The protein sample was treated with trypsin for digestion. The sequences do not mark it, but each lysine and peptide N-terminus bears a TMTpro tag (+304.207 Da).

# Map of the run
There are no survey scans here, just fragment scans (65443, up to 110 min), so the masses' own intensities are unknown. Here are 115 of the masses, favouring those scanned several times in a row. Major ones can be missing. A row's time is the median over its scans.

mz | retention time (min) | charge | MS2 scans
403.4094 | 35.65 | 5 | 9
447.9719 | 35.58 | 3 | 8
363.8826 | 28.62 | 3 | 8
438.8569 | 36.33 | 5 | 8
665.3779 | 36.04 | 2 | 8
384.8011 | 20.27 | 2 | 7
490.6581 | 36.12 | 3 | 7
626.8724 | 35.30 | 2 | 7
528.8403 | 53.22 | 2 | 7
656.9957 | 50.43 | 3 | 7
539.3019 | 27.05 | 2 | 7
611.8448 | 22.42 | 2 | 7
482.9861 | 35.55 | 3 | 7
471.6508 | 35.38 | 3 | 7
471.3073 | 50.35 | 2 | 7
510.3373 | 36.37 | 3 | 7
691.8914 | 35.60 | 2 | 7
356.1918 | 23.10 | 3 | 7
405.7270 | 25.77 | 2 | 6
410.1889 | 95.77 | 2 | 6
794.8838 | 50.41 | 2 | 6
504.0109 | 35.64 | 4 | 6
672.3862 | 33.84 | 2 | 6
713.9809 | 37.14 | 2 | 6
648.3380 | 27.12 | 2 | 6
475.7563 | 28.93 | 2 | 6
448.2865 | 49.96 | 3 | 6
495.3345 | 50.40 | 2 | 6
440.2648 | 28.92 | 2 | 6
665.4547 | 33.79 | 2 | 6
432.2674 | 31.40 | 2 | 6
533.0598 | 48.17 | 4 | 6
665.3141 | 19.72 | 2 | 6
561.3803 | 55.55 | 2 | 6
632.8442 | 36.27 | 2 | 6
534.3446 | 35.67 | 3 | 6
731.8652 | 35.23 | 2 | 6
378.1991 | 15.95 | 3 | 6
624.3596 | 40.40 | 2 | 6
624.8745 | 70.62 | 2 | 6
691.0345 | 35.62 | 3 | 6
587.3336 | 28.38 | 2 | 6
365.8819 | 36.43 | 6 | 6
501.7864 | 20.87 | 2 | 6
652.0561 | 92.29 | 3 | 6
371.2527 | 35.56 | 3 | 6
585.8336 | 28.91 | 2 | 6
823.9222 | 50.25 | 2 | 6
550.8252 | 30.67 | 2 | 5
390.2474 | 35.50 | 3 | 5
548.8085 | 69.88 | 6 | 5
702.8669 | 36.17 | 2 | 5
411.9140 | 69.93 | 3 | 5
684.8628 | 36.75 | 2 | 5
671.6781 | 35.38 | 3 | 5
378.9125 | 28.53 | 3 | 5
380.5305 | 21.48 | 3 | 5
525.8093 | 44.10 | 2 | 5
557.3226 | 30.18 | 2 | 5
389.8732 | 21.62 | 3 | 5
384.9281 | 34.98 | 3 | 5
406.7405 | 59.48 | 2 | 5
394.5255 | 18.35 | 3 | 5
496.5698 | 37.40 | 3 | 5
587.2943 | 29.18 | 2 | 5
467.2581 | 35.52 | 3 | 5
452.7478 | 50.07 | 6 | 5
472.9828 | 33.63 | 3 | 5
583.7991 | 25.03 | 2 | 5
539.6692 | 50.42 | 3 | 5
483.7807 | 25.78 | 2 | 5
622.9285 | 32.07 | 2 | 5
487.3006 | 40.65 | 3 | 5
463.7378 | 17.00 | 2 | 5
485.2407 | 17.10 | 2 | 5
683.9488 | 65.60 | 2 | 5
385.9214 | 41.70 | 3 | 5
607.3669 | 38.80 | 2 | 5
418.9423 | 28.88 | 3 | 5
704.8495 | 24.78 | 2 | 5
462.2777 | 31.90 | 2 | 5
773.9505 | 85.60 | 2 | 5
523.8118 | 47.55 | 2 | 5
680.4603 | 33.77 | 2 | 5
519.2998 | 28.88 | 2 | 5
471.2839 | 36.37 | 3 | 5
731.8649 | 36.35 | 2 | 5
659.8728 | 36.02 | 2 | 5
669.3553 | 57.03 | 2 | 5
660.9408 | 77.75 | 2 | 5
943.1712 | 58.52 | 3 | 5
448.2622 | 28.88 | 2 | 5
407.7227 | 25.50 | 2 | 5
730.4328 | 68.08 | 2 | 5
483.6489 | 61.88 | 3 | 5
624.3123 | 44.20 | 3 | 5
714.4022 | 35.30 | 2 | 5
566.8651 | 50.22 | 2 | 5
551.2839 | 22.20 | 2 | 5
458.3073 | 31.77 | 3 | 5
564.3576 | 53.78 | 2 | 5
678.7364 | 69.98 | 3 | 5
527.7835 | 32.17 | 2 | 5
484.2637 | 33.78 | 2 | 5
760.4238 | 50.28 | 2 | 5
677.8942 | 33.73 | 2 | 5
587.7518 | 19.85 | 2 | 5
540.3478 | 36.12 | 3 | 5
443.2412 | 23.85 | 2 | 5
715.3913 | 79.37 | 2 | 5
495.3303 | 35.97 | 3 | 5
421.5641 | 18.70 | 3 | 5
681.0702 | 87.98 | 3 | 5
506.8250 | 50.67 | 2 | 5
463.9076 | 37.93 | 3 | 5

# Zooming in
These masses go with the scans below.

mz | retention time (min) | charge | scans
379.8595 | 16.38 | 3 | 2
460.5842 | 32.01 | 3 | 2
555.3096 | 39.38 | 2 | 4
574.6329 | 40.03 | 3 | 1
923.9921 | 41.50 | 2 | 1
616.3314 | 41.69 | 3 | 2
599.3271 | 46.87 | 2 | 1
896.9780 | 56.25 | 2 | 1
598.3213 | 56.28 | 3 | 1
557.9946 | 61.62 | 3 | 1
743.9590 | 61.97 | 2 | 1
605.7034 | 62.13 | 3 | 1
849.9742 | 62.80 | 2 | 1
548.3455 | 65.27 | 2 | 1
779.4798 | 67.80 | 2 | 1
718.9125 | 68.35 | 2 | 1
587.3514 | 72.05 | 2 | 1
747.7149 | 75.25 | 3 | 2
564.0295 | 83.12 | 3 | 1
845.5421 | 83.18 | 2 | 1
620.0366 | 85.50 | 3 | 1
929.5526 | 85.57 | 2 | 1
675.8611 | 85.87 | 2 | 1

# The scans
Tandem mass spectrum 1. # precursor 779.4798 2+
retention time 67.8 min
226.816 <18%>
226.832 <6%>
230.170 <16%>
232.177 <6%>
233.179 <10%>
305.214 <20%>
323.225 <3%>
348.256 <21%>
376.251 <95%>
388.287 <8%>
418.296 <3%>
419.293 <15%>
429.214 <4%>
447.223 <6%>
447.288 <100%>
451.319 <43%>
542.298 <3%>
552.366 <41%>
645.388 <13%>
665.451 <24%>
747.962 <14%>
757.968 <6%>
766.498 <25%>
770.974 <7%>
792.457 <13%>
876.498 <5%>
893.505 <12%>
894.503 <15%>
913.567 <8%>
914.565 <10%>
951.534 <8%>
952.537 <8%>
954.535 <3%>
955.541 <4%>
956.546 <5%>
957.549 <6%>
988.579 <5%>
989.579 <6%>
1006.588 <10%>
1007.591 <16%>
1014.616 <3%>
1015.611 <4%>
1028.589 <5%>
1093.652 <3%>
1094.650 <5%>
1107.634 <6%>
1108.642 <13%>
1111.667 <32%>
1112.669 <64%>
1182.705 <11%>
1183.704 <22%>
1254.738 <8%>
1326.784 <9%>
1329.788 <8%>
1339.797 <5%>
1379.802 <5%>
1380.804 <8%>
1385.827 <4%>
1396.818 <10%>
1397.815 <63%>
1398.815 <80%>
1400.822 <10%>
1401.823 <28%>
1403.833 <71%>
Fragment matches: cleaved tag (305.214) | a1 (348.256) | b1 (376.251) | a2 (419.293) | int PTFT (447.223) | b2 (447.288) | y1 (451.319) | y2 (552.366) | b4 (645.388) | y3 (665.451) | y4 (766.498) | b5 (792.457) | b6 (893.505) | y5 (913.567) | b7-18 (988.579) | b7 (1006.588) | y6 (1014.616) | y6 iso1 (1015.611) | y7-18 (1093.652) | y7-17 (1094.650) | b8 (1107.634) | y7 (1111.667) | y8 (1182.705)
Top hit: AAPTFTLTK
Posterior probability: 99%
Runners-up: none

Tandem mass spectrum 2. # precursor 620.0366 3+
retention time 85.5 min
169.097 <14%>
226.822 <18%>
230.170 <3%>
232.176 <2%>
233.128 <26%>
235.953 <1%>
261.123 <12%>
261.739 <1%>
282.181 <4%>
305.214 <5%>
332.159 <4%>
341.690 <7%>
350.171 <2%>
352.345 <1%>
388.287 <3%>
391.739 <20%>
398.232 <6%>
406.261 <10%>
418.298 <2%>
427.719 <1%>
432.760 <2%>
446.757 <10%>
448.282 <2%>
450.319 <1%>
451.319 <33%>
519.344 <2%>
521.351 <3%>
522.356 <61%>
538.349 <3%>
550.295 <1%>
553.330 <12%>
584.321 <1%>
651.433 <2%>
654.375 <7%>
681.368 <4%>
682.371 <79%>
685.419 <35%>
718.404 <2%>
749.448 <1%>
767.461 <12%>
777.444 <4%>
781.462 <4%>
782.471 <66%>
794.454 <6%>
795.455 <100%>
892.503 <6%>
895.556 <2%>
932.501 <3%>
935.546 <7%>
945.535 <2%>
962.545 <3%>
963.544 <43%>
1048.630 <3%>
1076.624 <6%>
Fragment matches: int PA (169.097) | int PY-28 (233.128) | int PY (261.123) | int LPA (282.181) | cleaved tag (305.214) | int PYA (332.159) | y4^2+ (391.739) | b1 (406.261) | y5^2+ (448.282) | y1 (451.319) | y2 (522.356) | b2 (553.330) | a3 (654.375) | b3 (682.371) | y3 (685.419) | y10-17^2+ (718.404) | a4 (767.461) | b4-18 (777.444) | y4 (782.471) | b4 (795.455) | b5 (892.503) | y5 (895.556) | a6 (935.546) | b6-18 (945.535) | b6 (963.544) | a7 (1048.630) | b7 (1076.624)
Top hit: TFELPALPYAK
Posterior probability: 99%
Runners-up: none

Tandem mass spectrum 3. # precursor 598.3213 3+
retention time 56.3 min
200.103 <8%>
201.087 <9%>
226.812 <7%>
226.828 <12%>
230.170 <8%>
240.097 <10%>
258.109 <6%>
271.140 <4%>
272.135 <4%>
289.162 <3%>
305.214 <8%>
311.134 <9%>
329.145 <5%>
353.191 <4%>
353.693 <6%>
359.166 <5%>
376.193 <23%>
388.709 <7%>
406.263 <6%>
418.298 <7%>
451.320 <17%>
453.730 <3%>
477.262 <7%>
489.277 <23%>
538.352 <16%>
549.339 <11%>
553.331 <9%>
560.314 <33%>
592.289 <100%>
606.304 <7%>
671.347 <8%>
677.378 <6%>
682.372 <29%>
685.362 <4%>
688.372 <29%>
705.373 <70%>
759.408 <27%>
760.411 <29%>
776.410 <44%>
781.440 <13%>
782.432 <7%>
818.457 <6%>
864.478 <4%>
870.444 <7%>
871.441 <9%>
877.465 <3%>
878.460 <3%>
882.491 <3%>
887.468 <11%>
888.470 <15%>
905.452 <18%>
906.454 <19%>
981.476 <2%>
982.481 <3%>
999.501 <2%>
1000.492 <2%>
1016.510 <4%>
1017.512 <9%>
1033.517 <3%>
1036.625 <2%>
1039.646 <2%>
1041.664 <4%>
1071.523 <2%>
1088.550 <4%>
Fragment matches: cleaved tag (305.214) | b1 (406.263) | y1 (451.320) | y2 (538.352) | b2 (553.331) | b3 (682.372) | b4 (781.440) | b5-18 (864.478) | b5 (882.491)
Top hit: TFEVTEDESK
Posterior probability: 90%
Runners-up: none
Apparently also in the isolation window: GDDLAEQAQALSNR (3+, m/z 597.98): y2 (289.162) | y3 (376.193) | b2 (477.262) | y4 (489.277) | y5 (560.314) | b3 (592.289) | y6 (688.372) | b4 (705.373) | y7 (759.408) | b5 (776.410) | y8 (887.468) | b6 (905.452) | y9 (1016.510) | b7 (1033.517)

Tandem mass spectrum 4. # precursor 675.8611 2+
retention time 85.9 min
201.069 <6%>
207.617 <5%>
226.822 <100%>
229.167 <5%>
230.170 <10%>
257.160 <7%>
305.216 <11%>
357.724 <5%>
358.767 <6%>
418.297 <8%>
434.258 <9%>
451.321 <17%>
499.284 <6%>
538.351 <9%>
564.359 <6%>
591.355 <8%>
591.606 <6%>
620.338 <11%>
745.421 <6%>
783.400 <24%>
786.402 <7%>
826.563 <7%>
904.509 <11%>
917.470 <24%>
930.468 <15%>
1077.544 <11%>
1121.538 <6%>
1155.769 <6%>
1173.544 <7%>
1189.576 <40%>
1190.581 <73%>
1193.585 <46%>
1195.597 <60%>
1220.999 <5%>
Fragment matches: y2-17 (257.160) | cleaved tag (305.216) | b1 (434.258) | b2 (620.338) | b3 (783.400) | y6 (917.470) | b4 (930.468) | b5 (1077.544)
Top hit: EWYFFVR
Posterior probability: 95%
Runners-up: none

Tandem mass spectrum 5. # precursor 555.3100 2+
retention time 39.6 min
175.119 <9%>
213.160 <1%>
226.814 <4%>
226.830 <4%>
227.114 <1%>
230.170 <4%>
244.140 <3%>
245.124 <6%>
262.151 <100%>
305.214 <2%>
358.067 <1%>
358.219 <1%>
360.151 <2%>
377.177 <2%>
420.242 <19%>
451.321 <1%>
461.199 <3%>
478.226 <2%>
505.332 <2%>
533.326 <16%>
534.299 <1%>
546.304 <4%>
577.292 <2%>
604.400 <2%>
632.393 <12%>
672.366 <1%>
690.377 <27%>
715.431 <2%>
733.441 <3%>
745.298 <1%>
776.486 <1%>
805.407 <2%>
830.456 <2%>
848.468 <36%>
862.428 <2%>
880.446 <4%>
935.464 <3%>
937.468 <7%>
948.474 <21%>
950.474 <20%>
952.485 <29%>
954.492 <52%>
Fragment matches: y1 (175.119) | int IV (213.160) | y2-18 (244.140) | y2-17 (245.124) | y2 (262.151) | cleaved tag (305.214) | y3-17 (360.151) | y3 (377.177) | b1 (420.242) | y4-17 (461.199) | y4 (478.226) | a2 (505.332) | b2 (533.326) | p-18^2+ (546.304) | y5 (577.292) | a3 (604.400) | b3 (632.393) | y6-18 (672.366) | y6 (690.377) | b4-18 (715.431) | b4 (733.441) | b5-18 (830.456) | b5 (848.468)
Top hit: DIVTDSR
Posterior probability: 99%
Runners-up: none

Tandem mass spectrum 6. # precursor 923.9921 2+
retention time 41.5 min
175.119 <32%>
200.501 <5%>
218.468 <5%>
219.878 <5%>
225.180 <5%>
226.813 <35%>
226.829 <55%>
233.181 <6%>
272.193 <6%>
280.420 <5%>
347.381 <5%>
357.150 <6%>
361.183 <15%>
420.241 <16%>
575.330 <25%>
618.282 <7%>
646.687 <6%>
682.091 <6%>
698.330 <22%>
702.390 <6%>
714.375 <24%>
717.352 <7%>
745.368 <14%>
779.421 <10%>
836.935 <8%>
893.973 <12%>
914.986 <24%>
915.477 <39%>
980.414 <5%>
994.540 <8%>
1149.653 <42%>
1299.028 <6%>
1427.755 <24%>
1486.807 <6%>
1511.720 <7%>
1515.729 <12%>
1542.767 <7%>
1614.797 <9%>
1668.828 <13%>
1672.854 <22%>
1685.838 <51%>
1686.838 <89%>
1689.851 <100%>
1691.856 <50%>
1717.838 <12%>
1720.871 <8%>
Fragment matches: y1 (175.119) | y3 (361.183) | b1 (420.241) | y7^2+ (575.330) | y5 (618.282) | b3 (698.330) | y9^2+ (714.375) | y6 (717.352) | b8^2+ (779.421) | b9^2+ (836.935) | p-18^2+ (914.986) | p-17^2+ (915.477) | y7 (1149.653) | y9 (1427.755) | b7 (1486.807) | b9 (1672.854)
Top hit: DYDKVQEADR
Posterior probability: 99%
Runners-up: none

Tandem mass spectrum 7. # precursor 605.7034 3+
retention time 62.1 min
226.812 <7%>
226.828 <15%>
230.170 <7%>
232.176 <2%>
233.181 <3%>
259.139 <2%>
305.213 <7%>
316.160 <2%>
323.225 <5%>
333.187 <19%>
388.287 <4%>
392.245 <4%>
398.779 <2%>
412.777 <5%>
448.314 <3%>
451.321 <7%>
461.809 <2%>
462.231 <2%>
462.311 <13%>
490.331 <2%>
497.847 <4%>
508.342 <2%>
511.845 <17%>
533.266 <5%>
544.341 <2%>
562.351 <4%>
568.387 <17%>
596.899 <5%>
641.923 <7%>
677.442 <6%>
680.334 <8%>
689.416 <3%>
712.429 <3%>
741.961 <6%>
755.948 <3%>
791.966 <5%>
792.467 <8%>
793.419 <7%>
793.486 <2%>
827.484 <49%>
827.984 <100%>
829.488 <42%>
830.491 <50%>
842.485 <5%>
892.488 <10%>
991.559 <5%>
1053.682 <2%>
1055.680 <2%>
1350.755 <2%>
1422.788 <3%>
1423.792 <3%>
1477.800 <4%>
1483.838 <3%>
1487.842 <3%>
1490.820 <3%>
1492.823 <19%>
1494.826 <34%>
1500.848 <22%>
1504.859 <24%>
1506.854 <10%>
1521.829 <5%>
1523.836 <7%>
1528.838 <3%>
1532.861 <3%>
Fragment matches: y2-17 (259.139) | cleaved tag (305.213) | y3-17 (316.160) | y3 (333.187) | b1 (392.245) | b2^2+ (412.777) | y4 (462.231) | b3^2+ (462.311) | b4^2+ (511.845) | y5 (533.266) | b5^2+ (568.387) | b6^2+ (641.923) | b7^2+ (677.442) | y6 (680.334) | y10^2+ (712.429) | b8^2+ (741.961) | y7 (793.419) | y8 (892.488) | y9 (991.559)
Top hit: SKVVIFAEGTR
Posterior probability: 99%
Runners-up: none

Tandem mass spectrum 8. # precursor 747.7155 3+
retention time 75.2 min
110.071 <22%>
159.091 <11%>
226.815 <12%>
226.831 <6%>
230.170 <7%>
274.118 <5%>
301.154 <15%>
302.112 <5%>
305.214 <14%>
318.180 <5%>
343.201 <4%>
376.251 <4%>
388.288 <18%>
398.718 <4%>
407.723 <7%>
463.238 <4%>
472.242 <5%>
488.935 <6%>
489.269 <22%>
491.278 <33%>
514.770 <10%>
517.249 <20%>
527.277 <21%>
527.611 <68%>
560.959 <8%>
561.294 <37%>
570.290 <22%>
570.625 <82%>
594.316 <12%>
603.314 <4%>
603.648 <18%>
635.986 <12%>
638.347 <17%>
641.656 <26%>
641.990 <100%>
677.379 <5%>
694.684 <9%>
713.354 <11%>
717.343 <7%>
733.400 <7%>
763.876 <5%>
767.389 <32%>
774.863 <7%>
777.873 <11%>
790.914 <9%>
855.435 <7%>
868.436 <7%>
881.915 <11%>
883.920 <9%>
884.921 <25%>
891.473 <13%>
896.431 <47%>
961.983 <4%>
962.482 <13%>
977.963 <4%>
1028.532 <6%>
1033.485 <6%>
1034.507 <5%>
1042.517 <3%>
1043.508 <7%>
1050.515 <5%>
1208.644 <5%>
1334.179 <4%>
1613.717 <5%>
Fragment matches: immonium H (110.071) | immonium W (159.091) | cleaved tag (305.214) | y2 (318.180) | b1 (376.251) | b2 (491.278) | b6^2+ (517.249) | b3 (638.347) | int KDE (677.379) | b7^2+ (733.400) | b4 (767.389) | b8^2+ (790.914) | b9^2+ (855.435) | a5 (868.436) | b5 (896.431) | b11^2+ (962.482) | b6 (1033.485) | y7 (1208.644)
Top hit: ADFEEHKDEVDWL
Posterior probability: 99%
Runners-up: none

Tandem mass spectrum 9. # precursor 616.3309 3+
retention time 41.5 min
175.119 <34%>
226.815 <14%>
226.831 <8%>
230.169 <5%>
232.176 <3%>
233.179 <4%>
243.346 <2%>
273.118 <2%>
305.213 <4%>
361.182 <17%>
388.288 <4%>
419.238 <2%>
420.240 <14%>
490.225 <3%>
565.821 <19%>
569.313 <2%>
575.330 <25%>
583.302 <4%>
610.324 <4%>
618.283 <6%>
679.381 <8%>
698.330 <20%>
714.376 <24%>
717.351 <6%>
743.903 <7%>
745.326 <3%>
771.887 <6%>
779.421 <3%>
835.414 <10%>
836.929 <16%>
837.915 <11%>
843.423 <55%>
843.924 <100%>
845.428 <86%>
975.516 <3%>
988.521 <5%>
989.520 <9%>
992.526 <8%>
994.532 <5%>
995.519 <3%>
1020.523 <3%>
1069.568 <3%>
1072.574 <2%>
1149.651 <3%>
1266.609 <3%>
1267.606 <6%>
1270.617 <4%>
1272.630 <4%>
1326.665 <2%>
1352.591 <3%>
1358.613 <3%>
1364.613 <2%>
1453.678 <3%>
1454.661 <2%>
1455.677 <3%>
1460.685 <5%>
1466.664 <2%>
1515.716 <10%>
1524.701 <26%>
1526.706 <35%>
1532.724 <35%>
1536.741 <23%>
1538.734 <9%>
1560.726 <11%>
The same neutral mass as scan 6, in a different charge state and at about the same time. Recurring here: scan 6's b9^2+, y1, y3, y5, y6, y7, y7^2+ and y9^2+.
Fragment matches: y1 (175.119) | y2-17 (273.118) | cleaved tag (305.213) | y3 (361.182) | b1 (420.240) | y4 (490.225) | b4^2+ (565.821) | y7^2+ (575.330) | b2 (583.302) | p-18^3+ (610.324) | y5 (618.283) | b6^2+ (679.381) | b3 (698.330) | y9^2+ (714.376) | y6 (717.351) | b7^2+ (743.903) | b8^2+ (779.421) | b9^2+ (836.929) | y7 (1149.651)
Top hit: DYDKVQEADR
Posterior probability: 99%
Runners-up: none

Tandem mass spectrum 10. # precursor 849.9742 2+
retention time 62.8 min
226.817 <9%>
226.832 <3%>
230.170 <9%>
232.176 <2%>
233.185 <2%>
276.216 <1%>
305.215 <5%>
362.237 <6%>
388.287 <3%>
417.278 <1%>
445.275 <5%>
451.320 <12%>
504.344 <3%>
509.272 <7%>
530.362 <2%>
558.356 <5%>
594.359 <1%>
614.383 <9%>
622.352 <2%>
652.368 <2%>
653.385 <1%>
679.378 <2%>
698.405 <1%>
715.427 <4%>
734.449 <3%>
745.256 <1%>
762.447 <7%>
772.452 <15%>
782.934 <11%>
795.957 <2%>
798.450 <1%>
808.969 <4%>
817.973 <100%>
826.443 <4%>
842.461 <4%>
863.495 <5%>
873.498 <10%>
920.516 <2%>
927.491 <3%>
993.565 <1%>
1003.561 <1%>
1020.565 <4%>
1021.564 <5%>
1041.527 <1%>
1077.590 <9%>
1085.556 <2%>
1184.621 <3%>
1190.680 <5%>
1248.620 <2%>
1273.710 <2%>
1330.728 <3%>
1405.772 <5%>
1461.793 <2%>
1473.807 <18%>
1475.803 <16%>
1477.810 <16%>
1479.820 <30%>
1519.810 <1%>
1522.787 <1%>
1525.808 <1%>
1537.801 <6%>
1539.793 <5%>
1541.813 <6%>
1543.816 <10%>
Fragment matches: cleaved tag (305.215) | b1 (362.237) | b2-64 (445.275) | y1 (451.320) | b2 (509.272) | b3-64 (558.356) | a3 (594.359) | y2 (614.383) | b3 (622.352) | b4 (679.378) | y3-17 (698.405) | y3 (715.427) | b5-64 (762.447) | y4 (772.452) | a5 (798.450) | p-64^2+ (817.973) | b5 (826.443) | b6-64 (863.495) | y5 (873.498) | b7-64 (920.516) | b6 (927.491) | y6 (1020.565) | b8-64 (1021.564) | y7 (1077.590) | b8 (1085.556) | b9-64 (1184.621) | y8 (1190.680) | b9 (1248.620) | y9-64 (1273.710)
Top hit: GM(+15.99)LGFTGTYK
Posterior probability: 99%
Runners-up: none

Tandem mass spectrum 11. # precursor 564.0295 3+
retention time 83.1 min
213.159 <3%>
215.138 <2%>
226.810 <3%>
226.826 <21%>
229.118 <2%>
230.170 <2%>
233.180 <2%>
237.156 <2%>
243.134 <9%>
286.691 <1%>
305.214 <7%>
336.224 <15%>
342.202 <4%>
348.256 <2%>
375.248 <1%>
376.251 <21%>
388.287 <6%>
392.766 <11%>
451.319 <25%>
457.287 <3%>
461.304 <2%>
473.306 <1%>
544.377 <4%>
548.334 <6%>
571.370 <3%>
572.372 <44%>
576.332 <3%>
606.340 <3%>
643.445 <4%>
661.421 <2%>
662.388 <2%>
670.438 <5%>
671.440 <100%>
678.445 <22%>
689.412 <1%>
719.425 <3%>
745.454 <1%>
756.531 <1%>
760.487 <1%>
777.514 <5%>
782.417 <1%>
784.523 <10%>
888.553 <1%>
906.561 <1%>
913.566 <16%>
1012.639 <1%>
Fragment matches: int VI (213.159) | int IE-28 (215.138) | int EV (229.118) | int IE (243.134) | cleaved tag (305.214) | int VIE (342.202) | a1 (348.256) | b1 (376.251) | y1 (451.319) | b2 (473.306) | a3 (544.377) | y2-17 (548.334) | b3 (572.372) | a4 (643.445) | y3-17 (661.421) | b4 (671.440) | y3 (678.445) | a5 (756.531) | y4-17 (760.487) | y4 (777.514) | b5 (784.523) | y5-18 (888.553) | y5 (906.561) | b6 (913.566) | b7 (1012.639)
Top hit: APVVIEVLNK
Posterior probability: 99%
Runners-up: none

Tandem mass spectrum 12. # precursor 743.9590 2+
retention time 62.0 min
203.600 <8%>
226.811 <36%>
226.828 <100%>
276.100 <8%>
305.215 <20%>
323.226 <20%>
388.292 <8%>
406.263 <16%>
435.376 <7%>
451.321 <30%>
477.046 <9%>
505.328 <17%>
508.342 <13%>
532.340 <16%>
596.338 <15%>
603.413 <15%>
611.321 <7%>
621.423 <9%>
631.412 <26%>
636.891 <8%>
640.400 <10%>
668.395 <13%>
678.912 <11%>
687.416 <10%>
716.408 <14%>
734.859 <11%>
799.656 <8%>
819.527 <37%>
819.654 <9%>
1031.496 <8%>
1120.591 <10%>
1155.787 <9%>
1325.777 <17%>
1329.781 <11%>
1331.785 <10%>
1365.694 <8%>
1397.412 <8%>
Fragment matches: cleaved tag (305.215) | b1 (406.263) | y1 (451.321) | b2 (505.328) | y2 (508.342) | y3-18 (603.413) | y3 (621.423) | a3 (640.400) | b3 (668.395) | y5 (819.527)
Top hit: TVYPTLGK
Posterior probability: 85%
Runners-up: none

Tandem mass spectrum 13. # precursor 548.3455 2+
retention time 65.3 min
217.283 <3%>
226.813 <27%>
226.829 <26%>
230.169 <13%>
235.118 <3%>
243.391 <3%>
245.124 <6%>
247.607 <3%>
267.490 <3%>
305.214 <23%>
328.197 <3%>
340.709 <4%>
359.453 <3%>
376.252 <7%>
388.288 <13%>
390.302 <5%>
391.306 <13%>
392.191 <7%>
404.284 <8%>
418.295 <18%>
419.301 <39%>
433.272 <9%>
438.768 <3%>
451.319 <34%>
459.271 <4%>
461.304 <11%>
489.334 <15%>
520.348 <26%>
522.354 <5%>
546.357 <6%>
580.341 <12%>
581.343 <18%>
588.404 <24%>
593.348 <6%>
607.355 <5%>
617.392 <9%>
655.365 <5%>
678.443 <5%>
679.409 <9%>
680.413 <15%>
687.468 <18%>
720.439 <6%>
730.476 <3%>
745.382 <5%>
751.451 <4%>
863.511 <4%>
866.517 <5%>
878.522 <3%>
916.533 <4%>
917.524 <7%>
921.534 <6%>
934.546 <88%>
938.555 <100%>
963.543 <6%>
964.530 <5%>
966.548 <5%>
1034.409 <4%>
Fragment matches: y2-17 (245.124) | cleaved tag (305.214) | b1 (376.252) | y3-17 (392.191) | b2 (489.334) | b3 (588.404) | y5 (607.355) | b4 (687.468) | y6 (720.439)
Top hit: AIVVFSR
Posterior probability: 35%
Runners-up: none

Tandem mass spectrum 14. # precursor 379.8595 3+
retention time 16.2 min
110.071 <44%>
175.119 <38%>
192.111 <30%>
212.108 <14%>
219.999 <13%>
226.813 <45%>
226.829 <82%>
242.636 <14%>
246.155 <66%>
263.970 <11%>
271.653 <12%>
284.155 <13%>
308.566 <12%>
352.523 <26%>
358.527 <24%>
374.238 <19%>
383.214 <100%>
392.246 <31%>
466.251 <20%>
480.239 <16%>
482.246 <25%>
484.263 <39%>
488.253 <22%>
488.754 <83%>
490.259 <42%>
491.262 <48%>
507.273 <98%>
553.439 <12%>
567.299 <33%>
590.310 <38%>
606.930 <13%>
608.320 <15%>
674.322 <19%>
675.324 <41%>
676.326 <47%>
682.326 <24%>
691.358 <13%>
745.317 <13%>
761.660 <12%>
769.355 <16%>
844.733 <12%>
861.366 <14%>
Fragment matches: immonium H (110.071) | y1 (175.119) | y3^2+ (192.111) | y4^2+ (242.636) | y2 (246.155) | p-64^3+ (358.527) | y3 (383.214) | b1 (392.246) | y4-18 (466.251) | y4 (484.263) | b2 (507.273) | y5-64 (567.299) | b3-64 (590.310) | y6-64 (682.326) | b4-64 (691.358)
Top hit: SDM(+15.99)THAR
Posterior probability: 99%
Runners-up: none

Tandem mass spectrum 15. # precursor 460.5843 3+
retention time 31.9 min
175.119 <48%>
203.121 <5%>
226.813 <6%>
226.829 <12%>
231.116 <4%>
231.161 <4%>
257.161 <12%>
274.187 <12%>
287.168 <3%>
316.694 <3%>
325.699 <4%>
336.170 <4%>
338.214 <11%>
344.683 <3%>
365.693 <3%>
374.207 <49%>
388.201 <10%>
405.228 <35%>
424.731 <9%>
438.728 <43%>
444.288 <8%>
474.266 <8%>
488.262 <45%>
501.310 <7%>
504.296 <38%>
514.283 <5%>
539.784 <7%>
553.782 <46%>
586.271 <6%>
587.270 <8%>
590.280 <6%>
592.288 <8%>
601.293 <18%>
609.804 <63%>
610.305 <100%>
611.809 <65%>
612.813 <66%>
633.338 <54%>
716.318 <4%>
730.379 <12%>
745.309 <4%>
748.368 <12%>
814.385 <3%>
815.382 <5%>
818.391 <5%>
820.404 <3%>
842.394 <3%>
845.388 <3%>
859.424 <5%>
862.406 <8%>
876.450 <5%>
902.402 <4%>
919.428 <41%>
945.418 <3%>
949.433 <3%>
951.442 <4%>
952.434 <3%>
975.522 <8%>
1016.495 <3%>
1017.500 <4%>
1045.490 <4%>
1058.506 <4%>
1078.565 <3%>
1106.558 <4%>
Fragment matches: y1 (175.119) | int VM-28 (203.121) | int VM (231.116) | b1^2+ (231.161) | y2-17 (257.161) | y2 (274.187) | b3^2+ (316.694) | b4-17^2+ (365.693) | b4^2+ (374.207) | y3-17 (388.201) | y3 (405.228) | b5^2+ (438.728) | b6^2+ (488.262) | b2-17 (501.310) | y4 (504.296) | b7^2+ (553.782) | y5 (633.338) | b4-17 (730.379) | y6 (748.368) | y7-17 (845.388) | b5-17 (859.424) | y7 (862.406) | b5 (876.450) | y8-17 (902.402) | y8 (919.428) | b6 (975.522) | a7 (1078.565) | b7 (1106.558)
Top hit: RGNDEVMVR
Posterior probability: 99%
Runners-up: none

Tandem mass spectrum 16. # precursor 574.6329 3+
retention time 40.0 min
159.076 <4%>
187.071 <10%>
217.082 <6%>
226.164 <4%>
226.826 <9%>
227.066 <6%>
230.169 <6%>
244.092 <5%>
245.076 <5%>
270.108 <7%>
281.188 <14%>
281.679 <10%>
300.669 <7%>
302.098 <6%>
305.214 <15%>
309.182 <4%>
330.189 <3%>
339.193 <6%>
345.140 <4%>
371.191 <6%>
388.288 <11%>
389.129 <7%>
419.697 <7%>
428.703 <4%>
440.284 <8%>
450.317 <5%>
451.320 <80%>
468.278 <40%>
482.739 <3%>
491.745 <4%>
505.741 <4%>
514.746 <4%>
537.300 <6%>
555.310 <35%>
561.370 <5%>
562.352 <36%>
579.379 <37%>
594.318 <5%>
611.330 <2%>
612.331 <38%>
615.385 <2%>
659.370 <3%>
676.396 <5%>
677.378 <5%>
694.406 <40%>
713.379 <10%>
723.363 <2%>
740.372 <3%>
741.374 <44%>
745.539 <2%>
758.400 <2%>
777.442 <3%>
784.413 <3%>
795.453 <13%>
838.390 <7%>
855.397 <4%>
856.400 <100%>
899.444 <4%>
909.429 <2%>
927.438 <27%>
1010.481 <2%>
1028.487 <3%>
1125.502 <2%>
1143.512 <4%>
Fragment matches: int GE-28 (159.076) | int GE (187.071) | int TD (217.082) | y1^2+ (226.164) | int ED-18 (227.066) | int DQ (244.092) | int ED (245.076) | y2-17^2+ (281.679) | int GED (302.098) | cleaved tag (305.214) | y3-17^2+ (339.193) | int TDQ (345.140) | int SGED (389.129) | a1 (440.284) | y1 (451.320) | b1 (468.278) | b2-18 (537.300) | b2 (555.310) | y2-18 (561.370) | y2-17 (562.352) | y2 (579.379) | b3-18 (594.318) | b3 (612.331) | y3-18 (676.396) | y3-17 (677.378) | y3 (694.406) | a4 (713.379) | b4-18 (723.363) | b4 (741.374) | y4-18 (777.442) | y4 (795.453) | b5-18 (838.390) | b5 (856.400) | a6 (899.444) | b6-18 (909.429) | b6 (927.438) | b7-18 (1010.481) | b7 (1028.487) | b8-18 (1125.502) | b8 (1143.512)
Top hit: YSGEDATDQK
Posterior probability: 99%
Runners-up: none

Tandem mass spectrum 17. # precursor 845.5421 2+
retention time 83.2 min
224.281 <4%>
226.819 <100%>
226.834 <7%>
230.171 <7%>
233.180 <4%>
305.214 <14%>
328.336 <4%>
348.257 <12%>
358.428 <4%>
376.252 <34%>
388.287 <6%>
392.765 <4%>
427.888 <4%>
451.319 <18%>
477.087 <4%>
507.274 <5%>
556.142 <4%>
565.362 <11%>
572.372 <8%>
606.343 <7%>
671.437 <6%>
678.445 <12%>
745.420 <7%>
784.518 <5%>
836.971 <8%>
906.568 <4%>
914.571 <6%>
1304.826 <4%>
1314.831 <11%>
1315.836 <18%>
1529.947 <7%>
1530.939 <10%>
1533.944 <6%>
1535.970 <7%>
The same neutral mass as scan 11, in a different charge state and at about the same time. Recurring here: scan 11's b1, b3, b4, b5, y1 and y3.
Fragment matches: cleaved tag (305.214) | a1 (348.257) | b1 (376.252) | y1 (451.319) | y2 (565.362) | b3 (572.372) | b4 (671.437) | y3 (678.445) | b5 (784.518) | y9 (1314.831)
Top hit: APVVIEVLNK
Posterior probability: 99%
Runners-up: none

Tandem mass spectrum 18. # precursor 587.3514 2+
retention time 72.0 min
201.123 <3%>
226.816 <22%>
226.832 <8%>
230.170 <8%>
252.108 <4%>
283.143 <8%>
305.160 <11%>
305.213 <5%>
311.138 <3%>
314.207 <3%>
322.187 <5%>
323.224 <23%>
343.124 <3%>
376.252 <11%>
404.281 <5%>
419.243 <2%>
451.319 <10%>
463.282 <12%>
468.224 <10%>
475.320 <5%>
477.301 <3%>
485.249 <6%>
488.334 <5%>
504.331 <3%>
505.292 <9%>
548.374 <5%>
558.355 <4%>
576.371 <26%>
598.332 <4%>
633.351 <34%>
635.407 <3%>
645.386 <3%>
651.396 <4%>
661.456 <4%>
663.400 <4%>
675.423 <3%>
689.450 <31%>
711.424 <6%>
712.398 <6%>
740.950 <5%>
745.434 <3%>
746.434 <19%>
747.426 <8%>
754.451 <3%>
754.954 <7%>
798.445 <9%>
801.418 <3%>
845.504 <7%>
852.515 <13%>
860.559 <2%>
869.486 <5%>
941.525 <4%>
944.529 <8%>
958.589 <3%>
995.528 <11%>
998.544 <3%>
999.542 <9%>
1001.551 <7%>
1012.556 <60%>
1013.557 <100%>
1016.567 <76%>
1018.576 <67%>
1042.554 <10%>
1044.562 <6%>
Fragment matches: y2-17 (305.160) | cleaved tag (305.213) | y2 (322.187) | b1 (376.252) | b2 (463.282) | y3-17 (468.224) | y3 (485.249) | a3 (548.374) | b3-18 (558.355) | b3 (576.371) | y4 (598.332) | a4 (661.456) | b4 (689.450) | y5 (711.424) | y6 (798.445) | b5 (852.515)
Top hit: ASLIYFR
Posterior probability: 99%
Runners-up: none

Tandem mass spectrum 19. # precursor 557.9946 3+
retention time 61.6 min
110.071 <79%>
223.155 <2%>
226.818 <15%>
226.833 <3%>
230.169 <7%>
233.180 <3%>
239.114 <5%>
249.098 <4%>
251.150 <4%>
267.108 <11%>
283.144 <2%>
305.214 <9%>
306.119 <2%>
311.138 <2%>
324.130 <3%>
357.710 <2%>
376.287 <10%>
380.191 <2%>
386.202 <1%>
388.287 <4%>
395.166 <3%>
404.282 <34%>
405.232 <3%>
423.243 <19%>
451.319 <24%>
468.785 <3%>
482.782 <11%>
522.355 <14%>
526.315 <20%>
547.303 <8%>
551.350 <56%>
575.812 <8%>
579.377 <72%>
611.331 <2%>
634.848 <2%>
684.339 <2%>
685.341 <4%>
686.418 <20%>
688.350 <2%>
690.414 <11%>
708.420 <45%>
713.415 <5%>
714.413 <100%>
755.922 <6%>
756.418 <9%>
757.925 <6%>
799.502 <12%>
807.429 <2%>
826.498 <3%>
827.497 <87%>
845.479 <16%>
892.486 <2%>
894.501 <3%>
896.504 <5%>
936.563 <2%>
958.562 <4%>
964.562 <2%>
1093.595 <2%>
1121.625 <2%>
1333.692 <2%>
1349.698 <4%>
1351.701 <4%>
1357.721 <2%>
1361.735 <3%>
Fragment matches: immonium H (110.071) | int LH-28 (223.155) | int HE-28 (239.114) | int HE-18 (249.098) | int LH (251.150) | int HE (267.108) | int FY-28 (283.144) | cleaved tag (305.214) | int HEG-18 (306.119) | int FY (311.138) | int HEG (324.130) | a1 (376.287) | int LHE (380.191) | int HEGA (395.166) | b1 (404.282) | y5^2+ (423.243) | y1 (451.319) | b5^2+ (482.782) | y2 (522.355) | b6^2+ (547.303) | b2 (551.350) | b7^2+ (575.812) | y3 (579.377) | b8^2+ (611.331) | y8^2+ (634.848) | a3 (686.418) | y4-18 (690.414) | y4 (708.420) | b3 (714.413) | a4 (799.502) | b4 (827.497) | y5 (845.479) | a5 (936.563) | y6 (958.562) | b5 (964.562) | b6 (1093.595) | y7 (1121.625)
Top hit: VFYLHEGAK
Posterior probability: 99%
Runners-up: none

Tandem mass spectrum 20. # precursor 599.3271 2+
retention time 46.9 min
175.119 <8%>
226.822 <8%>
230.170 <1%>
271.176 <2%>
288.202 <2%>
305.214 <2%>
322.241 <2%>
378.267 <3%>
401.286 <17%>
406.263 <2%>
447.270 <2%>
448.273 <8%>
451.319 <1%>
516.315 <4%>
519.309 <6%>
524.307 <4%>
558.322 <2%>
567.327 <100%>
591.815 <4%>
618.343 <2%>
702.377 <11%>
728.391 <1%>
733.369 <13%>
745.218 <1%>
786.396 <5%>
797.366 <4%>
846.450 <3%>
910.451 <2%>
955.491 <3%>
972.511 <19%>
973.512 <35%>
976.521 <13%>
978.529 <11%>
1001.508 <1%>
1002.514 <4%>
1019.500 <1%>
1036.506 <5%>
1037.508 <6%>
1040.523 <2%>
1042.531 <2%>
Fragment matches: y1 (175.119) | y2-17 (271.176) | y2 (288.202) | cleaved tag (305.214) | a1 (378.267) | y3 (401.286) | b1 (406.263) | y4 (516.315) | p-64^2+ (567.327) | b3-64 (618.343) | y6-64 (728.391) | b4-64 (733.369) | b4 (797.366) | b5-64 (846.450) | b5 (910.451)
Top hit: TM(+15.99)EDILR
Posterior probability: 70%
Runners-up: TM(+15.99)EDLLR, 20%
I/L variants: identical fragment masses.

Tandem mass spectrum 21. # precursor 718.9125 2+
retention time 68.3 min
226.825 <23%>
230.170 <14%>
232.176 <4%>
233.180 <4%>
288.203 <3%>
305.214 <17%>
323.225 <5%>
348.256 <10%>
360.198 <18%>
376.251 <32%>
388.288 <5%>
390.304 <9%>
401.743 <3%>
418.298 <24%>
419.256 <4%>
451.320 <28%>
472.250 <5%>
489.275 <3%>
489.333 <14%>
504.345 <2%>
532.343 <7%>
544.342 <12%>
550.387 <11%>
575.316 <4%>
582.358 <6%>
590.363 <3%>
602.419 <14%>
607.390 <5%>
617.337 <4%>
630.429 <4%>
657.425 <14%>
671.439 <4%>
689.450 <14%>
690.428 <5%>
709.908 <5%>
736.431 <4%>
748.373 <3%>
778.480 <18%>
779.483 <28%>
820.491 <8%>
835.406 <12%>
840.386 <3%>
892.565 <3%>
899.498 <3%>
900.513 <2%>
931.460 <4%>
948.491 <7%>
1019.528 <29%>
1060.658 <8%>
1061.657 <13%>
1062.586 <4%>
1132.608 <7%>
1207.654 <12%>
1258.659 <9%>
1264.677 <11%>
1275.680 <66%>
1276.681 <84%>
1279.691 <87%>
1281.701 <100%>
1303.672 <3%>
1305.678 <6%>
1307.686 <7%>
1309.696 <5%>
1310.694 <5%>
Fragment matches: y2 (288.203) | cleaved tag (305.214) | a1 (390.304) | b1 (418.298) | y4-17 (472.250) | y4 (489.275) | b2 (489.333) | b3 (602.419) | y5 (617.337) | b4-18 (671.439) | b4 (689.450) | p-18^2+ (709.908) | y6 (748.373) | b5 (820.491) | y7 (835.406) | y8-17 (931.460) | y8 (948.491) | y9 (1019.528) | b7 (1062.586)
Top hit: LALSMQNSLR
Posterior probability: 99%
Runners-up: none

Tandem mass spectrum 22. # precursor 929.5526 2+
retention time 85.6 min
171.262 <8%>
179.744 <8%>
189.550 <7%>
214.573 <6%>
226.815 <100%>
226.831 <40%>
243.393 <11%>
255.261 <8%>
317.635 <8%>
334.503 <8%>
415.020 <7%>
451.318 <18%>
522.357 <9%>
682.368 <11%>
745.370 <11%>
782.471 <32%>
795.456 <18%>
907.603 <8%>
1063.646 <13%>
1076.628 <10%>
Same neutral mass as scan 2, at another charge and at about the same time. Shared peaks include scan 2's b3, b4, b7, y1, y2 and y4.
Fragment matches: y1 (451.318) | y2 (522.357) | b3 (682.368) | y4 (782.471) | b4 (795.456) | y7 (1063.646) | b7 (1076.628)
Top hit: TFELPALPYAK
Posterior probability: 99%
Runners-up: none

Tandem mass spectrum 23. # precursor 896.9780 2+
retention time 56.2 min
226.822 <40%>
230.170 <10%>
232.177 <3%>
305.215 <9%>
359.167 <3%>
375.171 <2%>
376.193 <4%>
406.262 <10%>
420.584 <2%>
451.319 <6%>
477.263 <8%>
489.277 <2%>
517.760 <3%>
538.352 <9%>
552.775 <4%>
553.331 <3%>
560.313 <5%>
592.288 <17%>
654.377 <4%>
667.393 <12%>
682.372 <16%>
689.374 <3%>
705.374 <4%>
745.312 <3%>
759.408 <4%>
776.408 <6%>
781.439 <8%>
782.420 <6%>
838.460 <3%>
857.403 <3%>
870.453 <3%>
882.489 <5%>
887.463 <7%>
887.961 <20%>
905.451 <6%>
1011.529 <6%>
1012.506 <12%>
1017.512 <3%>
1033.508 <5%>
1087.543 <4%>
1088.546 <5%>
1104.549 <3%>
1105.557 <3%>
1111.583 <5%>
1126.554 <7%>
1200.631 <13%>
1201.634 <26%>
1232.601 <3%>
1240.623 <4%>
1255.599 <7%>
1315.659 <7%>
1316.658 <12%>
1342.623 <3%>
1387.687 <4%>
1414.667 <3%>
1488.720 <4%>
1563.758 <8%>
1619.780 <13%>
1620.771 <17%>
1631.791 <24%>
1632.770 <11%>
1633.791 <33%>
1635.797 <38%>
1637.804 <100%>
Same neutral mass as scan 3, at another charge and at about the same time. Shared peaks include scan 3's b1, b2, b3, b4, b5, y1 and y2.
Fragment matches: cleaved tag (305.215) | b1 (406.262) | y1 (451.319) | y2 (538.352) | b2 (553.331) | a3 (654.377) | y3 (667.393) | b3 (682.372) | b4 (781.439) | y4 (782.420) | b5 (882.489) | p-18^2+ (887.961) | b6 (1011.529) | y6 (1012.506) | y7 (1111.583) | b7 (1126.554) | y8 (1240.623) | b8 (1255.599) | b9 (1342.623) | y9 (1387.687)
Top hit: TFEVTEDESK
Posterior probability: 99%
Runners-up: none
Apparently also in the isolation window: GDDLAEQAQALSNR (2+, m/z 896.46): y3 (376.193) | b2 (477.263) | y4 (489.277) | y5 (560.313) | b3 (592.288) | b4 (705.374) | y7 (759.408) | b5 (776.408) | y8 (887.463) | b6 (905.451) | b7 (1033.508) | y10 (1087.543) | b8 (1104.549) | y11 (1200.631) | b9 (1232.601) | y12 (1315.659)

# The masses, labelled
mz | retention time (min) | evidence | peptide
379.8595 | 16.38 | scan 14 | SDM(+15.99)THAR
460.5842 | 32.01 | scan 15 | RGNDEVMVR
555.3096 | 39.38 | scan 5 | DIVTDSR
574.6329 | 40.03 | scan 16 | YSGEDATDQK
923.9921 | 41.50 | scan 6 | DYDKVQEADR
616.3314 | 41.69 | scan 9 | DYDKVQEADR
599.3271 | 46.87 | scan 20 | TM(+15.99)EDILR (I or L uncertain)
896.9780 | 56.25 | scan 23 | TFEVTEDESK
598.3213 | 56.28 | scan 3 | TFEVTEDESK
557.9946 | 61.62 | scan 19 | VFYLHEGAK
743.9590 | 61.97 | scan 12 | TVYPTLGK
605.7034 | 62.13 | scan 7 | SKVVIFAEGTR
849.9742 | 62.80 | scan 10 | GM(+15.99)LGFTGTYK
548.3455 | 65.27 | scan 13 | AIVVFSR (only a guess)
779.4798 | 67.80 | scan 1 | AAPTFTLTK
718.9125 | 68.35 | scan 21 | LALSMQNSLR
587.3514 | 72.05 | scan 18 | ASLIYFR
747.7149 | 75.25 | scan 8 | ADFEEHKDEVDWL
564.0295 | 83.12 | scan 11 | APVVIEVLNK
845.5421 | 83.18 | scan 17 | APVVIEVLNK
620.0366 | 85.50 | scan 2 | TFELPALPYAK
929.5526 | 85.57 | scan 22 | TFELPALPYAK
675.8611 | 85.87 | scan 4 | EWYFFVR